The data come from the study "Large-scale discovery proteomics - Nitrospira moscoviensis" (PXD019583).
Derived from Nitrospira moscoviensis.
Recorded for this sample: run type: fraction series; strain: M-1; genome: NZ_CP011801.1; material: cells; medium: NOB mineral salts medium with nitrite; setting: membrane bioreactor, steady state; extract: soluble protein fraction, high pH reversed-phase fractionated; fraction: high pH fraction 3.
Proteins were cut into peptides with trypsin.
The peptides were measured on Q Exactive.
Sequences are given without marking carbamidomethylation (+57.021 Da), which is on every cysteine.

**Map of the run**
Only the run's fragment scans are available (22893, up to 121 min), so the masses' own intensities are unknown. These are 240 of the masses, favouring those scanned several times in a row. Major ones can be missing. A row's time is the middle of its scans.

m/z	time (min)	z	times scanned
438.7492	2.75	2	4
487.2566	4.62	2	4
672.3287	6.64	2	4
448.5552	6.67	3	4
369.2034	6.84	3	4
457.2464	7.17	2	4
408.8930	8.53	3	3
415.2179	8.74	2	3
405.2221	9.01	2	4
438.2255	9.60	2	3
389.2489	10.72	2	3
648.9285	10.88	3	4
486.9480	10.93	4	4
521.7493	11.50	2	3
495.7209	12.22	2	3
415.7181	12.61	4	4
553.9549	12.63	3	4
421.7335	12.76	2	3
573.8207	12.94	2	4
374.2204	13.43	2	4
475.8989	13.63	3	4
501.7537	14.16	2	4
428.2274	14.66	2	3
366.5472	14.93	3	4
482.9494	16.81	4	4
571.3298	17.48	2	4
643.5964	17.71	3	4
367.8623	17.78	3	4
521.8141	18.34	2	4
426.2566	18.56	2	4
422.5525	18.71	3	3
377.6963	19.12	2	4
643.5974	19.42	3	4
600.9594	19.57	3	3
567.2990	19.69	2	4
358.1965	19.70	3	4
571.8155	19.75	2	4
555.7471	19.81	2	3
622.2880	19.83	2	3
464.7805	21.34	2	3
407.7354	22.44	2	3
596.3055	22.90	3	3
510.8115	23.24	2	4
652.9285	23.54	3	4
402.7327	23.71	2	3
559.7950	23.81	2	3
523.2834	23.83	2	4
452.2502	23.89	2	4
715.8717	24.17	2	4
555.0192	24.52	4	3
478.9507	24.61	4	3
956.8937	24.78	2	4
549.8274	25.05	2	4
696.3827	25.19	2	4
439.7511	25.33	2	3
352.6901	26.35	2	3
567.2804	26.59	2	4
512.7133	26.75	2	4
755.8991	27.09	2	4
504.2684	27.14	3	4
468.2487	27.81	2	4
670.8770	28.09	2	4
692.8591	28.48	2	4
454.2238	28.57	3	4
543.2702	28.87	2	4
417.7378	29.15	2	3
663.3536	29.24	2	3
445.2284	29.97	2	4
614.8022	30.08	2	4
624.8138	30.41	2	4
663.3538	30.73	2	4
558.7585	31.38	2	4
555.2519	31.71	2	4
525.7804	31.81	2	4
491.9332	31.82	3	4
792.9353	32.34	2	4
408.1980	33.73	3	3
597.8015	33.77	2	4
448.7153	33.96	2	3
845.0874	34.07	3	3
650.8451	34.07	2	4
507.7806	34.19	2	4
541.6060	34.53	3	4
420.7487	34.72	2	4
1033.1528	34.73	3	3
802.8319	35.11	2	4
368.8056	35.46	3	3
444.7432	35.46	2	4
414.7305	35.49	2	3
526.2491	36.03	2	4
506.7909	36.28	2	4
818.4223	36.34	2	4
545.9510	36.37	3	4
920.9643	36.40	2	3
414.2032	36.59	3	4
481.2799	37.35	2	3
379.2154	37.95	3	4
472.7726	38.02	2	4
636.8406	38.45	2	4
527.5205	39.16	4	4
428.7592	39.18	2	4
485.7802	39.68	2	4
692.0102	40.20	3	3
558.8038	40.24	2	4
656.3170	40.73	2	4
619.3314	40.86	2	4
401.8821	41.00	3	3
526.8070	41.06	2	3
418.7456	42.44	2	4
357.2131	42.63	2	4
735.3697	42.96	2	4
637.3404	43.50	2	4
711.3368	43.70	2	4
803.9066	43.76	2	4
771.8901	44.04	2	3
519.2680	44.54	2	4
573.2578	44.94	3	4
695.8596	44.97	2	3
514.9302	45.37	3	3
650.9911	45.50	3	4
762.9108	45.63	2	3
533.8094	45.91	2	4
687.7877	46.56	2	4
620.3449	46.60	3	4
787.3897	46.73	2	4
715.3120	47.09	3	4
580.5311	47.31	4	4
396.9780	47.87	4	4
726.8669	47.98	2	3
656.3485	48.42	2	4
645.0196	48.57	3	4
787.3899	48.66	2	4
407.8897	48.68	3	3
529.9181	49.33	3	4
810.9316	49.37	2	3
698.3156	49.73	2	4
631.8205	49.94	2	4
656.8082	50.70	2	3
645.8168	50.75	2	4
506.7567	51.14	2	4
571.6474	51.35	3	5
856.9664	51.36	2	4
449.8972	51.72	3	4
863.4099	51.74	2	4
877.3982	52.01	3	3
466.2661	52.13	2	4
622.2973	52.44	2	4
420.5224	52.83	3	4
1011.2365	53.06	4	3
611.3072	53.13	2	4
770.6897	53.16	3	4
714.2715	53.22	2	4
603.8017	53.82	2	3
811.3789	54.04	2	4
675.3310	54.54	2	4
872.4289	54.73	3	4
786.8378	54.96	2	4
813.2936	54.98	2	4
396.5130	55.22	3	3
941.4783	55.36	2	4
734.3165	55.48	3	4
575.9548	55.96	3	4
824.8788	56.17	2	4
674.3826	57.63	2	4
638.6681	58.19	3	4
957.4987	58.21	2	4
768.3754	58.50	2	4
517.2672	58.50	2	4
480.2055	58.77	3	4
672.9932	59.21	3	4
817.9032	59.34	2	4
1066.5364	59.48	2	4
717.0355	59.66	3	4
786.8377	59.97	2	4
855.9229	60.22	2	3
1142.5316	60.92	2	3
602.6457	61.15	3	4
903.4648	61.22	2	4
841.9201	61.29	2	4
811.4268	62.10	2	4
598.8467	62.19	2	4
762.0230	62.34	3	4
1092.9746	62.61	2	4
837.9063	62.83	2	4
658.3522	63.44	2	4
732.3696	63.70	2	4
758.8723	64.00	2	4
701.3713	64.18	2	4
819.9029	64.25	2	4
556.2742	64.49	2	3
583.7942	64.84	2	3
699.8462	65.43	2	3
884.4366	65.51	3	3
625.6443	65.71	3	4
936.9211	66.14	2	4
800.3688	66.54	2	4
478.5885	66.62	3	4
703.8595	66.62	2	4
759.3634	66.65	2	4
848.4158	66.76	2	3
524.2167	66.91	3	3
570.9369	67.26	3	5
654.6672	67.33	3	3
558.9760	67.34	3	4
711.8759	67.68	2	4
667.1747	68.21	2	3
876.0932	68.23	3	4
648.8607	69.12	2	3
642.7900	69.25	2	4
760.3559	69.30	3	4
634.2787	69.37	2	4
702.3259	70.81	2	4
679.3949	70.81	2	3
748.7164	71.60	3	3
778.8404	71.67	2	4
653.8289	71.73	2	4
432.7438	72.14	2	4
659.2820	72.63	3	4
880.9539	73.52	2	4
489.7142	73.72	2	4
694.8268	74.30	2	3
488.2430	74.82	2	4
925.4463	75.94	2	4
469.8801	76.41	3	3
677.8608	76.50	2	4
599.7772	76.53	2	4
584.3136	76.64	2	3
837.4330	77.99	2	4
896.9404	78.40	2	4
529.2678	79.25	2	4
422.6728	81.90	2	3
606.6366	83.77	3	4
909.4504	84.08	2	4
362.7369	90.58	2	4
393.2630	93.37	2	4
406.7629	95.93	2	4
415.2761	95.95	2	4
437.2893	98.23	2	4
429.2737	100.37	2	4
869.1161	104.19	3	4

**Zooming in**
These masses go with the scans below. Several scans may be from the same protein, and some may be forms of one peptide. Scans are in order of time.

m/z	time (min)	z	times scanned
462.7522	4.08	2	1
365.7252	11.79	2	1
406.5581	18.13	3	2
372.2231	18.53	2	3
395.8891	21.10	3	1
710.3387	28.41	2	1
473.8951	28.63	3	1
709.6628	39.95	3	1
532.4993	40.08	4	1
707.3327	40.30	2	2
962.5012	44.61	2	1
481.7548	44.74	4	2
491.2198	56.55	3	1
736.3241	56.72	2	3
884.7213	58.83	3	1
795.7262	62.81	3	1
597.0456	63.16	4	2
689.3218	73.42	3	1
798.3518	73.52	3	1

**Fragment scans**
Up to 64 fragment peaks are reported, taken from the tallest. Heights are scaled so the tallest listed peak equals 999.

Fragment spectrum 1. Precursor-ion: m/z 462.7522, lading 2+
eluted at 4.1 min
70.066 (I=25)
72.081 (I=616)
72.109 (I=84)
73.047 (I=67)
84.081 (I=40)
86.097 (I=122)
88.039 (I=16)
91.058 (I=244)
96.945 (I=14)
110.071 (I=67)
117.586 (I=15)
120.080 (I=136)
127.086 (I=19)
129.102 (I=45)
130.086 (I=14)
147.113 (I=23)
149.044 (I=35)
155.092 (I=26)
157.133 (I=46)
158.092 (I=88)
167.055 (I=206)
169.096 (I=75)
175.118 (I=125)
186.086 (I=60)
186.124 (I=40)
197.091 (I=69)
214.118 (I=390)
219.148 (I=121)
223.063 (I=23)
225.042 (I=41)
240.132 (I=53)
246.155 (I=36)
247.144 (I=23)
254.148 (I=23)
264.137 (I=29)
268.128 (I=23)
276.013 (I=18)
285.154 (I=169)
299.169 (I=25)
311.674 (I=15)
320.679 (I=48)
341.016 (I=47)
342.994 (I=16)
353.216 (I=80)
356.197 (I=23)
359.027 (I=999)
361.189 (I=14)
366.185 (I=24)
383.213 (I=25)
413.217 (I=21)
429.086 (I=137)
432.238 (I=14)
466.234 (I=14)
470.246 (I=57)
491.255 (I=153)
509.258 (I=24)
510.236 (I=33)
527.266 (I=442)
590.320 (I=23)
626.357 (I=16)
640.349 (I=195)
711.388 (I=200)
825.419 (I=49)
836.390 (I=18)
Candidate: VNALGSHAR
Conf.: near certain, 99%
Other candidates: n/a
Identified fragments: imm V (72.081); imm L/I (86.097); imm H (110.071); y1-NH3 (158.092); y1 (175.118); int(NA) (186.086); a2 (186.124); b2-NH3 (197.091); b2 (214.118); y2 (246.155); y5 2+ (264.137); b3-NH3 (268.128); b3 (285.154); int(NAL) (299.169); y6-H2O 2+ (311.674); y6 2+ (320.679); y7 2+ (356.197); y3-NH3 (366.185); y3 (383.213); y8 2+ (413.217); y4 (470.246); y5-H2O (509.258); y5-NH3 (510.236); y5 (527.266); y6 (640.349); y7 (711.388)

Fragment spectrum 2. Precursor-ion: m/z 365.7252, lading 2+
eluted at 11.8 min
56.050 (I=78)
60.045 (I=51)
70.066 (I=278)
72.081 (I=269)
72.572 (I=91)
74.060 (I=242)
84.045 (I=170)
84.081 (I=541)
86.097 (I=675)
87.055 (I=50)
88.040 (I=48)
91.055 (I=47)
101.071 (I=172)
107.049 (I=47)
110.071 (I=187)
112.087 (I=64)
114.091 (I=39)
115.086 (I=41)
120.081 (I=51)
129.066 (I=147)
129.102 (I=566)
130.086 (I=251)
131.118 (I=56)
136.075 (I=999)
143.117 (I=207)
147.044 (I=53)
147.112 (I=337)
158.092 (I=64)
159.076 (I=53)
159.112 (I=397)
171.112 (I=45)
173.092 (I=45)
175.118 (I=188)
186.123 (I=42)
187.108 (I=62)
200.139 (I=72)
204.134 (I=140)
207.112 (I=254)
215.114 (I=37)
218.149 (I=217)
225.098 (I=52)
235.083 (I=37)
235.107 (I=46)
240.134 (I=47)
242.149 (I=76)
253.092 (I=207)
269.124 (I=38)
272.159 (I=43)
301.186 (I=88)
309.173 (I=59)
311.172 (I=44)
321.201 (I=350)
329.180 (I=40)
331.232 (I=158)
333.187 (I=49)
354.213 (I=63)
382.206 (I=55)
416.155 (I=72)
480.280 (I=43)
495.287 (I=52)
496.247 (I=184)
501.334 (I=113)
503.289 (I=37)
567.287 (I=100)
Candidate: AGTGILAK
Conf.: near certain, 99%
Other candidates: n/a
Identified fragments: imm T (74.060); imm K-NH3 (84.081); imm L/I (86.097); a2 (101.071); b2 (129.066); y1-H2O (129.102); y1-NH3 (130.086); y1 (147.112); y2-H2O (200.139); y2 (218.149); b4-H2O (269.124); int(TGI) (272.159); y7-H2O 2+ (321.201); int(GTGI) (329.180); y3 (331.232); b5-H2O (382.206); b6-H2O (495.287); y5 (501.334)

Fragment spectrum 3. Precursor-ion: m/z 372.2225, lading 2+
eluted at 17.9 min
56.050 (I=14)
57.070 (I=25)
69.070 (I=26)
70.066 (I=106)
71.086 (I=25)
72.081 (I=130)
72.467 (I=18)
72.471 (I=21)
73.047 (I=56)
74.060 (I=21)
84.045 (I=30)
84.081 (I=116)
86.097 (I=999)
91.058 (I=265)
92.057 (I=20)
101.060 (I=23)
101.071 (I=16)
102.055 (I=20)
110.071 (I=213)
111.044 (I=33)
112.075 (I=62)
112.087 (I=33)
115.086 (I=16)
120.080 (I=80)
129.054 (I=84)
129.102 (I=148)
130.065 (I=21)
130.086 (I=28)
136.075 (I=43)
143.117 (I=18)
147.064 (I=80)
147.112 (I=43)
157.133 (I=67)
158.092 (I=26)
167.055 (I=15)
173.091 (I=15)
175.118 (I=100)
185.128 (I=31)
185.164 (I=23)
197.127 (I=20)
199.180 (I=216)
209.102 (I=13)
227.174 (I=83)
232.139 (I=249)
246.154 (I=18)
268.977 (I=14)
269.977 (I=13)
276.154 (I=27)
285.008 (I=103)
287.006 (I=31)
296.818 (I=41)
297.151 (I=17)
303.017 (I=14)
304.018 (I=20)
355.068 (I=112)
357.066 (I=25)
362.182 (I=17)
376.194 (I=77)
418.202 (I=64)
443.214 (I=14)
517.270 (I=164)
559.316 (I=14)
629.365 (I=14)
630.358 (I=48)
Candidate: ILVADGR
Conf.: near certain, 98%
Other candidates: n/a
Identified fragments: imm V (72.081); imm L/I (86.097); imm R-NH3 (112.087); y1-NH3 (158.092); y1 (175.118); a2 (199.180); b2 (227.174); y2 (232.139); y4 (418.202); y5 (517.270); y6 (630.358)

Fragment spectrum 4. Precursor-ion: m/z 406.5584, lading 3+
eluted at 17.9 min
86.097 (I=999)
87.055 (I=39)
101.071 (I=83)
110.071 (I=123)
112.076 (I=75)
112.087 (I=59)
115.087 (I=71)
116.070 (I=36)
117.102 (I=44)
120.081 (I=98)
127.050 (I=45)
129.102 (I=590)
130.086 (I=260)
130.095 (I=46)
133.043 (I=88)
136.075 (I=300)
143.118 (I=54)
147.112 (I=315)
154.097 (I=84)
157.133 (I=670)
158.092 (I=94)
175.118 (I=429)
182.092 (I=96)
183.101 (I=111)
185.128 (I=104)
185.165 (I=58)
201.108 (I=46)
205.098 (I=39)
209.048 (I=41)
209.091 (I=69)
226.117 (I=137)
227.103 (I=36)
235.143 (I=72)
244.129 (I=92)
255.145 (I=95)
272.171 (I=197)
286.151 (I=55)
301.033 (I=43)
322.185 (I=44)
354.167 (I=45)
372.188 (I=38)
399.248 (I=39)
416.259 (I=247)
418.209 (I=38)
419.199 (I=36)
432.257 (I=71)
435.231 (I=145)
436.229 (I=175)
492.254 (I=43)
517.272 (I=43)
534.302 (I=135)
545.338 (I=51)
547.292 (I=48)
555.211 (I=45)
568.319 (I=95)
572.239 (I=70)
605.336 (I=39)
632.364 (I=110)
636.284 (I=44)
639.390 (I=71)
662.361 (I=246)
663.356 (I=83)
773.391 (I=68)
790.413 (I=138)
Candidate: AIDKQGAVYPR
Conf.: near certain, 99%
Other candidates: n/a
Identified fragments: imm L/I (86.097); imm Q (101.071); imm R-NH3 (112.087); imm Y (136.075); a2 (157.133); y1-NH3 (158.092); y1 (175.118); b2 (185.128); int(DK) (244.129); y2-NH3 (255.145); y2 (272.171); int(DKQ) (372.188); y3-NH3 (418.209); y3 (435.231); y9 2+ (517.272); y4 (534.302); y5 (605.336); y6 (662.361); y7-NH3 (773.391); y7 (790.413)

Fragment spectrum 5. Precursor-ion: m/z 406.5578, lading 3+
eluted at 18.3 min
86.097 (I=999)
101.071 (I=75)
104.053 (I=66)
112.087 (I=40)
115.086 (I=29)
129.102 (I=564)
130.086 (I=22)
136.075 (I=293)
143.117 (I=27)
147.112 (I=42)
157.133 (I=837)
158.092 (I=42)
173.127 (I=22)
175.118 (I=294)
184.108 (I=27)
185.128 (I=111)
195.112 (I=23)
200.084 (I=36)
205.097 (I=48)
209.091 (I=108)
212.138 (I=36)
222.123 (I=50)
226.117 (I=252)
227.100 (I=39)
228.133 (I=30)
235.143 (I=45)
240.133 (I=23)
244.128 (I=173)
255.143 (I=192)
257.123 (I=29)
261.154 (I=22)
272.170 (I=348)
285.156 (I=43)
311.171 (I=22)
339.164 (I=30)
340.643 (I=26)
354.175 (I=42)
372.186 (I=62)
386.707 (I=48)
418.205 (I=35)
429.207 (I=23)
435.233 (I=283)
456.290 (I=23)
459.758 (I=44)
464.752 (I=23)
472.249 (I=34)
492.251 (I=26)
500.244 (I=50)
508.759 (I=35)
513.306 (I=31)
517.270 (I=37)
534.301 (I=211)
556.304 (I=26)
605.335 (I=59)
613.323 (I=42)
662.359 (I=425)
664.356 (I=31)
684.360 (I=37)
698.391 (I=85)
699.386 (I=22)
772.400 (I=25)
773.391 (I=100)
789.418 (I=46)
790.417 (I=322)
The same precursor as scan 4 and at about the same time. Recurring here: scan 4's y1, y2, y3, y4, y5, y6, y7 and y9 2+.
Candidate: AIDKQGAVYPR
Conf.: near certain, 99%
Other candidates: n/a
Identified fragments: imm L/I (86.097); imm Q (101.071); imm R-NH3 (112.087); imm Y (136.075); a2 (157.133); y1-NH3 (158.092); y1 (175.118); b2 (185.128); int(GAV) (228.133); int(DK) (244.128); y2-NH3 (255.143); int(QGA) (257.123); y2 (272.170); int(DKQ) (372.186); y3-NH3 (418.205); int(DKQG) (429.207); y3 (435.233); y8 2+ (459.758); y9-NH3 2+ (508.759); y9 2+ (517.270); y4 (534.301); b5 (556.304); y5 (605.335); b6 (613.323); y6 (662.359); b7 (684.360); y7-NH3 (773.391); y7 (790.417)

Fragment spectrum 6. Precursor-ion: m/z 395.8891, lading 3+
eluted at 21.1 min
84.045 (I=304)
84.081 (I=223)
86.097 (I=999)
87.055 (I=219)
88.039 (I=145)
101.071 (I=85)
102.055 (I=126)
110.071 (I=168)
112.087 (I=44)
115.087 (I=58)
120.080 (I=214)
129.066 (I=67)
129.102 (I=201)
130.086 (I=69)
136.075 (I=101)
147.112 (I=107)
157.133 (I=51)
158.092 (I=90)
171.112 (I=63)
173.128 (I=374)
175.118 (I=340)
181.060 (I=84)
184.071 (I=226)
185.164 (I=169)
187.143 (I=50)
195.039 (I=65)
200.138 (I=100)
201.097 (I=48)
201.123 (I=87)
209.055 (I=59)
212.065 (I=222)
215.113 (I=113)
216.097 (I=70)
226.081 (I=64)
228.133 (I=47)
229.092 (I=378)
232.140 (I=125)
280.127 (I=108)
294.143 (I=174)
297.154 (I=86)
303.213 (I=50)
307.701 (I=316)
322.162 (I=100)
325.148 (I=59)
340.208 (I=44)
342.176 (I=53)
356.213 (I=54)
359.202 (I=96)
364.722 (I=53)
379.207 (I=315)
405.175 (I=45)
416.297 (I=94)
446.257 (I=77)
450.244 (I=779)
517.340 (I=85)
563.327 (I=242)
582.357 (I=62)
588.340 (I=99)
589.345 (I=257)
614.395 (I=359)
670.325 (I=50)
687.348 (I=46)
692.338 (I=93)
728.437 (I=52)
Candidate: ENLTNPTLKR
Conf.: near certain, 99%
Other candidates: n/a
Identified fragments: imm E-H2O (84.045); imm K-NH3 (84.081); imm L/I (86.097); imm N (87.055); a1 (102.055); imm R-NH3 (112.087); y1-NH3 (158.092); y1 (175.118); y3-NH3 2+ (200.138); a2 (216.097); b2-H2O (226.081); y2 (303.213); y5 2+ (307.701); y6-NH3 2+ (356.213); y6 2+ (364.722); y3 (416.297); y4 (517.340); y5 (614.395); y6 (728.437)

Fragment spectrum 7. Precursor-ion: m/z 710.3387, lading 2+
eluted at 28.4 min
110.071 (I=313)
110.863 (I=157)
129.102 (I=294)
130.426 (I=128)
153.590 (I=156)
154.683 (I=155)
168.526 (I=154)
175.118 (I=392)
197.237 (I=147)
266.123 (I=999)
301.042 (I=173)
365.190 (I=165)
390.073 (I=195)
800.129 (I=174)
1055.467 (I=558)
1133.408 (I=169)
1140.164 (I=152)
Candidate: AGHVPQWEQPDR
Conf.: very likely, 90%
Other candidates: n/a
Identified fragments: imm H (110.071); y1 (175.118); b3 (266.123); b4 (365.190)

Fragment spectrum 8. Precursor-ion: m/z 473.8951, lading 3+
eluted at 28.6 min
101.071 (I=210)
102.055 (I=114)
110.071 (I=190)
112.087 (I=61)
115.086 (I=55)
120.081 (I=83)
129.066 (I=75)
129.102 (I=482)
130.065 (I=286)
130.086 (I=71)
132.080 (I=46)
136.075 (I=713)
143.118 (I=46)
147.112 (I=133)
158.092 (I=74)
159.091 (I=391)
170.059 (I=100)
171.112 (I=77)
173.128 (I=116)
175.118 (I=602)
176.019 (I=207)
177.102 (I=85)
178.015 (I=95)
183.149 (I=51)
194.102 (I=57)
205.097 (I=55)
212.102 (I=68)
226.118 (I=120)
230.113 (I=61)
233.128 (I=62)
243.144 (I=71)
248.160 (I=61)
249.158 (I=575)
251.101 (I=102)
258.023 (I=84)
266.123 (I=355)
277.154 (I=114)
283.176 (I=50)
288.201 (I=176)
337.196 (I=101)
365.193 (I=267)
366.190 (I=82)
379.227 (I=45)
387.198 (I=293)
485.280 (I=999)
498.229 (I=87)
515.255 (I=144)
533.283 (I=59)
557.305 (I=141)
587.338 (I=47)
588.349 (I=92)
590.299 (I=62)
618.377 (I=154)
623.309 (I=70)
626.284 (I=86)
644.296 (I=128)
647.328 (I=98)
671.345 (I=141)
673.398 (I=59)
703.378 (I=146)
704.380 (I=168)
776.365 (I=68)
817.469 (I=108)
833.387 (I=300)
The same neutral mass as scan 7, in a different charge state and at about the same time. The peaks in common include that scan's b3, b4 and y1.
Candidate: AGHVPQWEQPDR
Conf.: near certain, 99%
Other candidates: n/a
Identified fragments: a2 (101.071); imm E (102.055); imm H (110.071); imm R-NH3 (112.087); b2 (129.066); y1-NH3 (158.092); imm W (159.091); y1 (175.118); y3 2+ (194.102); b3 (266.123); a4 (337.196); b4 (365.193); y3 (387.198); y4-NH3 (498.229); y4 (515.255); b6 (590.299); y5-H2O (626.284); y5 (644.296)
Likely interfering peptide: IGENMNIR [z=2] - b2 (171.112); y2 (288.201); y4 (533.283); y5 (647.328); y6 (776.365); y7 (833.387)

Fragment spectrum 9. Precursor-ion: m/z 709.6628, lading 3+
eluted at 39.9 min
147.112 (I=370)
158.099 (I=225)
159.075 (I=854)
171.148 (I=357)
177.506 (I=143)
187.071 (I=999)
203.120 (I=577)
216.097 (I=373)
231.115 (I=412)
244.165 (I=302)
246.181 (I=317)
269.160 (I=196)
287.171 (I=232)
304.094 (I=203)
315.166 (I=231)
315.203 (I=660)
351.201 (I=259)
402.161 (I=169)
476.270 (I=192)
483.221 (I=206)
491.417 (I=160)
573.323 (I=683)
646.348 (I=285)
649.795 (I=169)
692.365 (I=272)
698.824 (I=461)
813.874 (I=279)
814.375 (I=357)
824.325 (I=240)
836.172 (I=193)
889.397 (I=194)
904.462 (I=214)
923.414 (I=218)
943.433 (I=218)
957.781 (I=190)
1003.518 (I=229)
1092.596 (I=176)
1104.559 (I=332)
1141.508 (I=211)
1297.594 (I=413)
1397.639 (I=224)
Candidate: GETGGVMVVDDYGHHPTEVK
Conf.: near certain, 99%
Other candidates: n/a
Identified fragments: y1 (147.112); a2 (159.075); b2 (187.071); int(VM-CO) (203.120); int(TGG) (216.097); int(VM) (231.115); y2 (246.181); int(TGGV) (315.166); b5 (402.161); y4 (476.270); b6-H2O (483.221); y5 (573.323); y6-H2O (692.365); y12 2+ (698.824); y14 2+ (813.874); y14 2+ M+1 (814.375); y8 (904.462)

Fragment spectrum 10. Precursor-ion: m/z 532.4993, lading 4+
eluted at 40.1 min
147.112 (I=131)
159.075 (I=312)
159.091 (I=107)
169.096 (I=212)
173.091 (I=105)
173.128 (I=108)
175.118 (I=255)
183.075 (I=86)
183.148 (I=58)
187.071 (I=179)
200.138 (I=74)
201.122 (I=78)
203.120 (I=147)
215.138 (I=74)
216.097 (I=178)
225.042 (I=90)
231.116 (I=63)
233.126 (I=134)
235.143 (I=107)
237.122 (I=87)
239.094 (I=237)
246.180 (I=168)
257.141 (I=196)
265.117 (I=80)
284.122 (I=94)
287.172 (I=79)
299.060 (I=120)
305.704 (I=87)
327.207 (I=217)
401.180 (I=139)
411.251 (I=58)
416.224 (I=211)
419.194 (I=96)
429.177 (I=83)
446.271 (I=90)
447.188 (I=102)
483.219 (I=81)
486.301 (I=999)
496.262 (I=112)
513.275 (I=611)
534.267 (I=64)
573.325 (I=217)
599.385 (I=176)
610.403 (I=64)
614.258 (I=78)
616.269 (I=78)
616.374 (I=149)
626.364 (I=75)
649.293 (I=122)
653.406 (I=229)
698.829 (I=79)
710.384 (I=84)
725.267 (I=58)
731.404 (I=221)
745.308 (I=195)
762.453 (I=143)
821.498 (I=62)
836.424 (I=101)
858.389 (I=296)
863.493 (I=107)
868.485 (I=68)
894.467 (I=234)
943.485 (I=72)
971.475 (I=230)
The same neutral mass as scan 9, in a different charge state and at about the same time. Shared peaks include scan 9's b2, y1, y2, y5 and y12 2+.
Candidate: GETGGVMVVDDYGHHPTEVK
Conf.: very likely, 90%
Other candidates: n/a
Identified fragments: y1 (147.112); a2 (159.075); b2 (187.071); y2 (246.180); b6-H2O (483.219); y9 2+ (534.267); y5 (573.325); b7-H2O (614.258); y11 2+ (649.293); y12 2+ (698.829); y6 (710.384)

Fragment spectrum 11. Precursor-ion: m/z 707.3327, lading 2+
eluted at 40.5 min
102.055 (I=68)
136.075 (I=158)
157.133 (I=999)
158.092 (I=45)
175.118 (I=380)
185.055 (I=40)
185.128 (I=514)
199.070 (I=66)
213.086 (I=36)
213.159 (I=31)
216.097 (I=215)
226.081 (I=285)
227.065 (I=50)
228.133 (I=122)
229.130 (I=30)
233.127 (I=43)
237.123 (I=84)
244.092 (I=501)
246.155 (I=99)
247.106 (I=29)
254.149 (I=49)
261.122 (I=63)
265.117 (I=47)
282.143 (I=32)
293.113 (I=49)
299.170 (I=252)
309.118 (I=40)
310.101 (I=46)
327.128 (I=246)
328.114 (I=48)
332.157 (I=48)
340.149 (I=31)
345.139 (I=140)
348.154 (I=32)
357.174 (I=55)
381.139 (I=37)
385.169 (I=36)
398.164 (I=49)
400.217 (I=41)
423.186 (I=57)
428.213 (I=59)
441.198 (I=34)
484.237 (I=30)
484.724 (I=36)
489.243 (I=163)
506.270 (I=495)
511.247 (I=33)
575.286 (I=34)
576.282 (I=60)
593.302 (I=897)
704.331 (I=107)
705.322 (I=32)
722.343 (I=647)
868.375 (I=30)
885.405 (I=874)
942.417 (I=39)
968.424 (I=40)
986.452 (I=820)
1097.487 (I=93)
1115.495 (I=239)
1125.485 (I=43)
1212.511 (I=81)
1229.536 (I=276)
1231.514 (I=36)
Candidate: ALNETYESPYAR
Conf.: near certain, 99%
Other candidates: n/a
Identified fragments: imm E (102.055); imm Y (136.075); a2 (157.133); y1-NH3 (158.092); y1 (175.118); b2 (185.128); int(NE-CO) (216.097); int(NE-H2O) (226.081); int(LN) (228.133); y2-NH3 (229.130); int(PY-CO) (233.127); int(TY-CO) (237.123); int(NE) (244.092); y2 (246.155); int(TY-H2O) (247.106); int(PY) (261.122); int(TY) (265.117); b3-NH3 (282.143); int(YE) (293.113); b3 (299.170); int(NET-H2O) (327.128); int(PYA) (332.157); int(NET) (345.139); int(SPY) (348.154); int(LNE) (357.174); a4 (400.217); b4 (428.213); y8-H2O 2+ (484.724); y4-NH3 (489.243); y4 (506.270); b5-H2O (511.247); y5-H2O (575.286); y5 (593.302); y6-H2O (704.331); y6-NH3 (705.322); y6 (722.343); y7-NH3 (868.375); y7 (885.405); y8 (986.452); y9-H2O (1097.487); y9 (1115.495); y10-NH3 (1212.511); y10 (1229.536)

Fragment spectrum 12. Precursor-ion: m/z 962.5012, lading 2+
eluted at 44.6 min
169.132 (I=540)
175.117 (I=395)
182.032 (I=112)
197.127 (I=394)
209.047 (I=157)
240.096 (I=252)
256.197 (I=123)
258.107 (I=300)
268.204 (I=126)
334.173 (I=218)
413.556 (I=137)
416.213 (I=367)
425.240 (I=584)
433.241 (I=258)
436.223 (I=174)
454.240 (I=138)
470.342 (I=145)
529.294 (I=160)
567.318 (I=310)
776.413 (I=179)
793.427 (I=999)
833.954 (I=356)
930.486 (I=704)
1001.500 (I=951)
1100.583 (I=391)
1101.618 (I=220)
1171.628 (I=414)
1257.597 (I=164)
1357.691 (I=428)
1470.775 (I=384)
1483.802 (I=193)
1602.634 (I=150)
Candidate: EQPVLDAAVAHPELAAHR
Conf.: near certain, 99%
Other candidates: n/a
Identified fragments: int(PV-CO) (169.132); y1 (175.117); int(PV) (197.127); b2-H2O (240.096); b2 (258.107); int(PVLD) (425.240); b4-H2O (436.223); b5 (567.318); y7-NH3 (776.413); y7 (793.427); y16 2+ (833.954); y8 (930.486); y10 (1100.583); y11 (1171.628); b13 (1357.691); b14 (1470.775)

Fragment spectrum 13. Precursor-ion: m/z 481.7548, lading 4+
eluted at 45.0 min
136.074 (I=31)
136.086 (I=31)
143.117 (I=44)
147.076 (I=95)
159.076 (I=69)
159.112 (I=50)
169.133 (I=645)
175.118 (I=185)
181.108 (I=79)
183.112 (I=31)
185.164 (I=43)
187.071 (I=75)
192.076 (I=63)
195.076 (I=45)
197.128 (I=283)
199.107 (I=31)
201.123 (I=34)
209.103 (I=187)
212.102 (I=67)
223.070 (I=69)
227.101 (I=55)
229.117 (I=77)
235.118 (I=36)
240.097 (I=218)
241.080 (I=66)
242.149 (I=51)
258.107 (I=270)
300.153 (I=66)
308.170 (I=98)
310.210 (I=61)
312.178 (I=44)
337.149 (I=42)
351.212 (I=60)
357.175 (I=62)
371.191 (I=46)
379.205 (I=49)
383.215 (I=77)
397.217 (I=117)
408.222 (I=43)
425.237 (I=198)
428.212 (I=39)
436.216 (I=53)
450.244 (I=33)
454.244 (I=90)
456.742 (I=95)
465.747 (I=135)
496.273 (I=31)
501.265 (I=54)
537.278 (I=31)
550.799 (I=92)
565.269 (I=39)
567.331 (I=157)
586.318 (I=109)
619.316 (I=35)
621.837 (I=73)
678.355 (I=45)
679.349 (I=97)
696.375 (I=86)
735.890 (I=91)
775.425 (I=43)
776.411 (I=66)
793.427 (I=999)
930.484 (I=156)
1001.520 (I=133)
The same neutral mass as scan 12, at another charge and at about the same time. Shared peaks include that scan's b2, y1, y7 and y8.
Candidate: EQPVLDAAVAHPELAAHR
Conf.: near certain, 99%
Other candidates: n/a
Identified fragments: int(DA-CO) (159.076); int(PV-CO) (169.133); y1 (175.118); int(AH-CO) (181.108); int(DA) (187.071); int(PV) (197.128); int(PE-CO) (199.107); int(LD-CO) (201.123); int(AH) (209.103); int(PE) (227.101); int(LD) (229.117); int(HP) (235.118); b2-H2O (240.097); b2-NH3 (241.080); int(AAV) (242.149); b2 (258.107); int(LDA) (300.153); int(VAH) (308.170); int(PVL) (310.210); y2 (312.178); b3-H2O (337.149); int(DAAV) (357.175); int(LDAA) (371.191); int(AVAH) (379.205); y3 (383.215); y7 2+ (397.217); int(PVLD) (425.237); b4-H2O (436.216); y8-H2O 2+ (456.742); y8 2+ (465.747); int(PVLDA) (496.273); y9 2+ (501.265); y10 2+ (550.799); y5 (567.331); y11 2+ (586.318); int(PELAAH) (619.316); y12 2+ (621.837); y6 (696.375); y7-H2O (775.425); y7 (793.427); y8 (930.484); y9 (1001.520)

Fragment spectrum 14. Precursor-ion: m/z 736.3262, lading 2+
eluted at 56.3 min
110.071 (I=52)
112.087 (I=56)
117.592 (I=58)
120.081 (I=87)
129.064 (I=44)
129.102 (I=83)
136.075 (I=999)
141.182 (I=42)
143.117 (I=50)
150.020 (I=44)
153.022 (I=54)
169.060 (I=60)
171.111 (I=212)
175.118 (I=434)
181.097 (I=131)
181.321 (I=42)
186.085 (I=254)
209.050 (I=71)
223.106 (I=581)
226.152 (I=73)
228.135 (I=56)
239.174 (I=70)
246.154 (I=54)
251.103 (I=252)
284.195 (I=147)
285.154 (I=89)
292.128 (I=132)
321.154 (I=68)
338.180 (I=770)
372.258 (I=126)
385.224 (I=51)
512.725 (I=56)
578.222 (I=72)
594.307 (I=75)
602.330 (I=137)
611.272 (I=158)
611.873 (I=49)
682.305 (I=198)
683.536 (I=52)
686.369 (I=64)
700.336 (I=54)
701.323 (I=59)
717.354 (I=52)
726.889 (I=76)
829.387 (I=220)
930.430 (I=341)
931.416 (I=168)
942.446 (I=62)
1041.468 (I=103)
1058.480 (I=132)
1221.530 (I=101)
Candidate: SYYQTFASADYR
Conf.: near certain, 99%
Other candidates: n/a
Identified fragments: imm R-NH3 (112.087); imm F (120.081); imm Y (136.075); y1 (175.118); a2 (223.106); b2 (251.103); int(YQ) (292.128); y2-NH3 (321.154); y2 (338.180); y5 (611.272); y6 (682.305); y7 (829.387); y8 (930.430); y9-NH3 (1041.468); y9 (1058.480); y10 (1221.530)

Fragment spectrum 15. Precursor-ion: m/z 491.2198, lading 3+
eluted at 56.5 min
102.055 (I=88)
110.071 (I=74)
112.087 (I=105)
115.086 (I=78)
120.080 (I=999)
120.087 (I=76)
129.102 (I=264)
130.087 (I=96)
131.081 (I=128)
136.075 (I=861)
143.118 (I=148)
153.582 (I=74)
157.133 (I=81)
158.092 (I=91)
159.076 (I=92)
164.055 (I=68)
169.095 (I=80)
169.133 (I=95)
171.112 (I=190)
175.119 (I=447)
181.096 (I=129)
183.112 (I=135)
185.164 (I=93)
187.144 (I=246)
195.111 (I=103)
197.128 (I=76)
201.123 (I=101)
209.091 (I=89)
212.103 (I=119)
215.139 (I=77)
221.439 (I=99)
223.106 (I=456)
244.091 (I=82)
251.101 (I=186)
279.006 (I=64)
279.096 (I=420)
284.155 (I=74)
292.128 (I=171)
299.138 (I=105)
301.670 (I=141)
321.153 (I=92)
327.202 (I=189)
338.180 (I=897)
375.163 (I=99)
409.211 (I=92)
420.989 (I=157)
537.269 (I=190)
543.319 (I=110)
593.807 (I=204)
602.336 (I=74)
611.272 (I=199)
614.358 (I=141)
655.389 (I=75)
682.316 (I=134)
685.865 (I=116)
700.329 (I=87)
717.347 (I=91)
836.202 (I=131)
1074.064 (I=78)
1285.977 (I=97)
Same neutral mass as scan 14, in a different charge state and at about the same time. Shared peaks include scan 14's b2, y1, y2, y5 and y6.
Candidate: SYYQTFASADYR
Conf.: very likely, 90%
Other candidates: n/a
Identified fragments: imm R-NH3 (112.087); imm F (120.080); int(AS-CO) (131.081); imm Y (136.075); y1-NH3 (158.092); int(AS) (159.076); y1 (175.119); a2 (223.106); b2 (251.101); int(DY) (279.096); int(YQ) (292.128); y2-NH3 (321.153); y2 (338.180); y5 (611.272); y6 (682.316)

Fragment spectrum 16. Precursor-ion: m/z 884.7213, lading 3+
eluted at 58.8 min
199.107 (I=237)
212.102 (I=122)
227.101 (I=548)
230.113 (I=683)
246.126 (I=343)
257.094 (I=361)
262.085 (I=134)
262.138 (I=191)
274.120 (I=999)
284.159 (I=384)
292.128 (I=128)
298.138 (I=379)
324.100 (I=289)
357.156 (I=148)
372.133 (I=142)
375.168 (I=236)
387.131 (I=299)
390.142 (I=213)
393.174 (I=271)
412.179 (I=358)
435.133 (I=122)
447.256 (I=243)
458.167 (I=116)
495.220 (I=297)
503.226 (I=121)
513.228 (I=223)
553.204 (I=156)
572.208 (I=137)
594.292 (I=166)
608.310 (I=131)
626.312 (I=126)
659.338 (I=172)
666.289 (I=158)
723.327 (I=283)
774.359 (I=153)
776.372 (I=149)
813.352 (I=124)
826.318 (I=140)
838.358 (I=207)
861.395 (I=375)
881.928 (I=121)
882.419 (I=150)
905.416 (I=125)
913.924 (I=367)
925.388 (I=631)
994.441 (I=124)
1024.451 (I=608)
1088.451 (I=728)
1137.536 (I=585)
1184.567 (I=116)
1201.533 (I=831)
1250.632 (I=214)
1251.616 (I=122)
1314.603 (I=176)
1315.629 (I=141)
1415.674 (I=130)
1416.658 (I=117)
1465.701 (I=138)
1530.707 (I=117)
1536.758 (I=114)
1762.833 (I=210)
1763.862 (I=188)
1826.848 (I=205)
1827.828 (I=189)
Candidate: LCTQYCPEANTILYSDEM(ox)GKDK
Conf.: near certain, 99%
Other candidates: n/a
Identified fragments: a2 (246.126); y2 (262.138); b2 (274.120); int(PEA) (298.138); b3-H2O (357.156); int(CTQ-H2O) (372.133); b3 (375.168); int(CPE) (387.131); int(CTQ) (390.142); int(TQY) (393.174); int(PEAN) (412.179); y4 (447.256); int(CPEA) (458.167); b4 (503.226); int(PEANT) (513.228); int(CTQY) (553.204); y5 (594.292); int(PEANTI) (626.312); b5 (666.289); y6 (723.327); y7-CH4SO (774.359); b6 (826.318); y7 (838.358); y8-CH4SO (861.395); y16-CH4SO 2+ (881.928); y16-NH3 2+ (905.416); y16 2+ (913.924); y8 (925.388); y9-CH4SO (1024.451); y9 (1088.451); y10-CH4SO (1137.536); y10 (1201.533); y12 (1415.674); y13-CH4SO (1465.701); y16-CH4SO (1762.833); y16 (1826.848)

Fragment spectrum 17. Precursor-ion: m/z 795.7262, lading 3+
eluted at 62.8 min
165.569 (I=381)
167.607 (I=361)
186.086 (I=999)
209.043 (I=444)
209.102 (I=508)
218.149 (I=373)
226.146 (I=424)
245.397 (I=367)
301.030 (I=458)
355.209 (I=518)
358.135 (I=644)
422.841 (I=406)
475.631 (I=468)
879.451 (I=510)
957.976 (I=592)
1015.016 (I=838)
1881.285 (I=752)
Candidate: NAGDIEEEYLRPNLSESLHAK
Conf.: very likely, 90%
Other candidates: n/a
Identified fragments: b2 (186.086); y2 (218.149); y3 (355.209); b4 (358.135); y16 2+ (957.976)

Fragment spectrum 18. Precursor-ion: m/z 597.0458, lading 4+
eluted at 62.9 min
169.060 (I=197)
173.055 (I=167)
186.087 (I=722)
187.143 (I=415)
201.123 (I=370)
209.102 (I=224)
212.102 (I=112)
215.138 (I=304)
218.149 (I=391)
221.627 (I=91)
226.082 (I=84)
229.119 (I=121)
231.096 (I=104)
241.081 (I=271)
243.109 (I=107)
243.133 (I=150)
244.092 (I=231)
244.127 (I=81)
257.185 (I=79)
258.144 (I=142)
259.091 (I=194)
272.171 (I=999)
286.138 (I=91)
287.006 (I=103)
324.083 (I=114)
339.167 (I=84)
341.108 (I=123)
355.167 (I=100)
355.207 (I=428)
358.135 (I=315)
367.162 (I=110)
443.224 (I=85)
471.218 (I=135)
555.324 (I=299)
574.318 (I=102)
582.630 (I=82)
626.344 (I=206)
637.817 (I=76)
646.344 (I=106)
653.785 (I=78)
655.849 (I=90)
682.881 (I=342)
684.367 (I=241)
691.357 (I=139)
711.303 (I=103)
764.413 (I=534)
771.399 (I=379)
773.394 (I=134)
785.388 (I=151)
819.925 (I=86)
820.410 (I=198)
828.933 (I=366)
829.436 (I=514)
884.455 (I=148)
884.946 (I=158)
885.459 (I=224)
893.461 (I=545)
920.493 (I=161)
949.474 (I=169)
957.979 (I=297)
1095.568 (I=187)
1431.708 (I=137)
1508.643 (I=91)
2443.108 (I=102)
The same neutral mass as scan 17, at another charge and at about the same time. Shared peaks include scan 17's b2, b4, y2, y3 and y16 2+.
Candidate: NAGDIEEEYLRPNLSESLHAK
Conf.: near certain, 99%
Other candidates: n/a
Identified fragments: b2-NH3 (169.060); int(GD) (173.055); b2 (186.087); y2-NH3 (201.123); int(HA) (209.102); int(PN) (212.102); int(IE-CO) (215.138); y2 (218.149); b3-NH3 (226.082); int(DI) (229.119); int(EE-CO) (231.096); int(EE-H2O) (241.081); b3 (243.109); int(IE) (243.133); int(AGD) (244.092); int(EE) (259.091); int(GDI) (286.138); b4-NH3 (341.108); y3 (355.207); b4 (358.135); a5 (443.224); b5 (471.218); y5 (555.324); y11 2+ (626.344); y12 2+ (682.881); y6 (684.367); b7-H2O (711.303); y13 2+ (764.413); y7 (771.399); y14-H2O 2+ (819.925); y14 2+ (828.933); y14 2+ M+1 (829.436); y15-H2O 2+ (884.455); y15-NH3 2+ (884.946); y15 2+ (893.461); y16-NH3 2+ (949.474); y16 2+ (957.979); y10 (1095.568)

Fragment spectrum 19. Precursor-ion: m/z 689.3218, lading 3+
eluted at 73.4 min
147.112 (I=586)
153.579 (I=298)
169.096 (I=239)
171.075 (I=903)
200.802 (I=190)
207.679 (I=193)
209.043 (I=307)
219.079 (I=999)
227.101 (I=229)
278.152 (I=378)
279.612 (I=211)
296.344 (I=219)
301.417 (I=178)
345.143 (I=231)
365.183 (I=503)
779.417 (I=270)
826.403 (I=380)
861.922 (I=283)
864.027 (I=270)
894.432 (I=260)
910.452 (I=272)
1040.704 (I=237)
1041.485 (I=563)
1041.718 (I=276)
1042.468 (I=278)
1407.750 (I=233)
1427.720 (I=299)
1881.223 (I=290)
Candidate: DMPAEERETLN(deam)GMLLSMK
Conf.: very likely, 90%
Other candidates: n/a
Identified fragments: y1 (147.112); int(PA) (169.096); a2 (219.079); y2 (278.152); y3 (365.183); y7 (779.417); y14 2+ (826.403); y15 2+ (861.922); y8 (894.432); y16 2+ (910.452)

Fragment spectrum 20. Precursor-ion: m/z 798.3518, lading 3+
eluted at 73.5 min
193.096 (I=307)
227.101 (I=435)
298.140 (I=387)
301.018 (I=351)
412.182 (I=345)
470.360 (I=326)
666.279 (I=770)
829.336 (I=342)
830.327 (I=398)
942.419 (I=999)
Compared with scan 16, the neutral mass is about 259.11 Da lighter. Shared peaks include that scan's b5. Shifted by that mass: scan 16's y9 to 829.336 (y7 here), y10 to 942.419 (y8 here).
Candidate: LCTQYCPEANTILYSDEMGK
Conf.: toss-up, 60%
Other candidates: other (toss-up, 40%)
Identified fragments: int(PE) (227.101); int(PEA) (298.140); int(PEAN) (412.182); b5 (666.279); y7 (829.336); y8 (942.419)

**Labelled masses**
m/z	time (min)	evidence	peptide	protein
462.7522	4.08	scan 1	VNALGSHAR	murC
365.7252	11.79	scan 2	AGTGILAK	murC
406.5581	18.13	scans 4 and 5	AIDKQGAVYPR	Uncharacterized protein (A0A0K2GIL4)
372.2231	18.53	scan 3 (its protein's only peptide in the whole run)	ILVADGR	cls (rests on one peptide)
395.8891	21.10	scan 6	ENLTNPTLKR	Putative 2-hydroxy-6-ketonona-2,4-dienedioate hydrolase (A0A0K2G9B0)
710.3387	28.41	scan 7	AGHVPQWEQPDR	Putative 2-hydroxy-6-ketonona-2,4-dienedioate hydrolase (A0A0K2G9B0)
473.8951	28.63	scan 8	AGHVPQWEQPDR	Putative 2-hydroxy-6-ketonona-2,4-dienedioate hydrolase (A0A0K2G9B0)
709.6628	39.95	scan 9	GETGGVMVVDDYGHHPTEVK	murC
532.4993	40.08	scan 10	GETGGVMVVDDYGHHPTEVK	murC
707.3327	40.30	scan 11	ALNETYESPYAR	Uncharacterized protein (A0A0K2GIL4)
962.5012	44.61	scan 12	EQPVLDAAVAHPELAAHR	Uncharacterized protein (A0A0K2GIL4)
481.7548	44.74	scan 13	EQPVLDAAVAHPELAAHR	Uncharacterized protein (A0A0K2GIL4)
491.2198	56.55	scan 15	SYYQTFASADYR	Uncharacterized protein (A0A0K2GIL4)
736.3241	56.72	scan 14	SYYQTFASADYR	Uncharacterized protein (A0A0K2GIL4)
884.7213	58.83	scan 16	LCTQYCPEANTILYSDEM(ox)GKDK	forE
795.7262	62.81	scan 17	NAGDIEEEYLRPNLSESLHAK	Uncharacterized protein (A0A0K2GIL4)
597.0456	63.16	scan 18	NAGDIEEEYLRPNLSESLHAK	Uncharacterized protein (A0A0K2GIL4)
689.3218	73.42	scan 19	DMPAEERETLN(deam)GMLLSMK	Uncharacterized protein (A0A0K2GIL4)
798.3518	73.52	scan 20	LCTQYCPEANTILYSDEMGK (uncertain)	forE, if the peptide is right

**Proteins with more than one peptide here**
- Scans 1, 2, 9 and 10: 3 peptides of UDP-N-acetylmuramate--L-alanine ligase (murC, A0A0K2G878). These scans cover residues 178-186, 357-376 and 487-494 of its 499 residues.
- Scans 4, 5, 11, 12, 13, 14, 15, 17, 18 and 19: 6 peptides of Uncharacterized protein (NITMOv2_4428, A0A0K2GIL4). These scans cover residues 39-50, 114-124, 133-150, 191-211, 395-406 and 415-432 of its 486 residues.
- Scans 6, 7 and 8: 2 peptides of Putative 2-hydroxy-6-ketonona-2,4-dienedioate hydrolase (NITMOv2_1094, A0A0K2G9B0). These scans cover residues 146-155 and 272-283 of its 294 residues.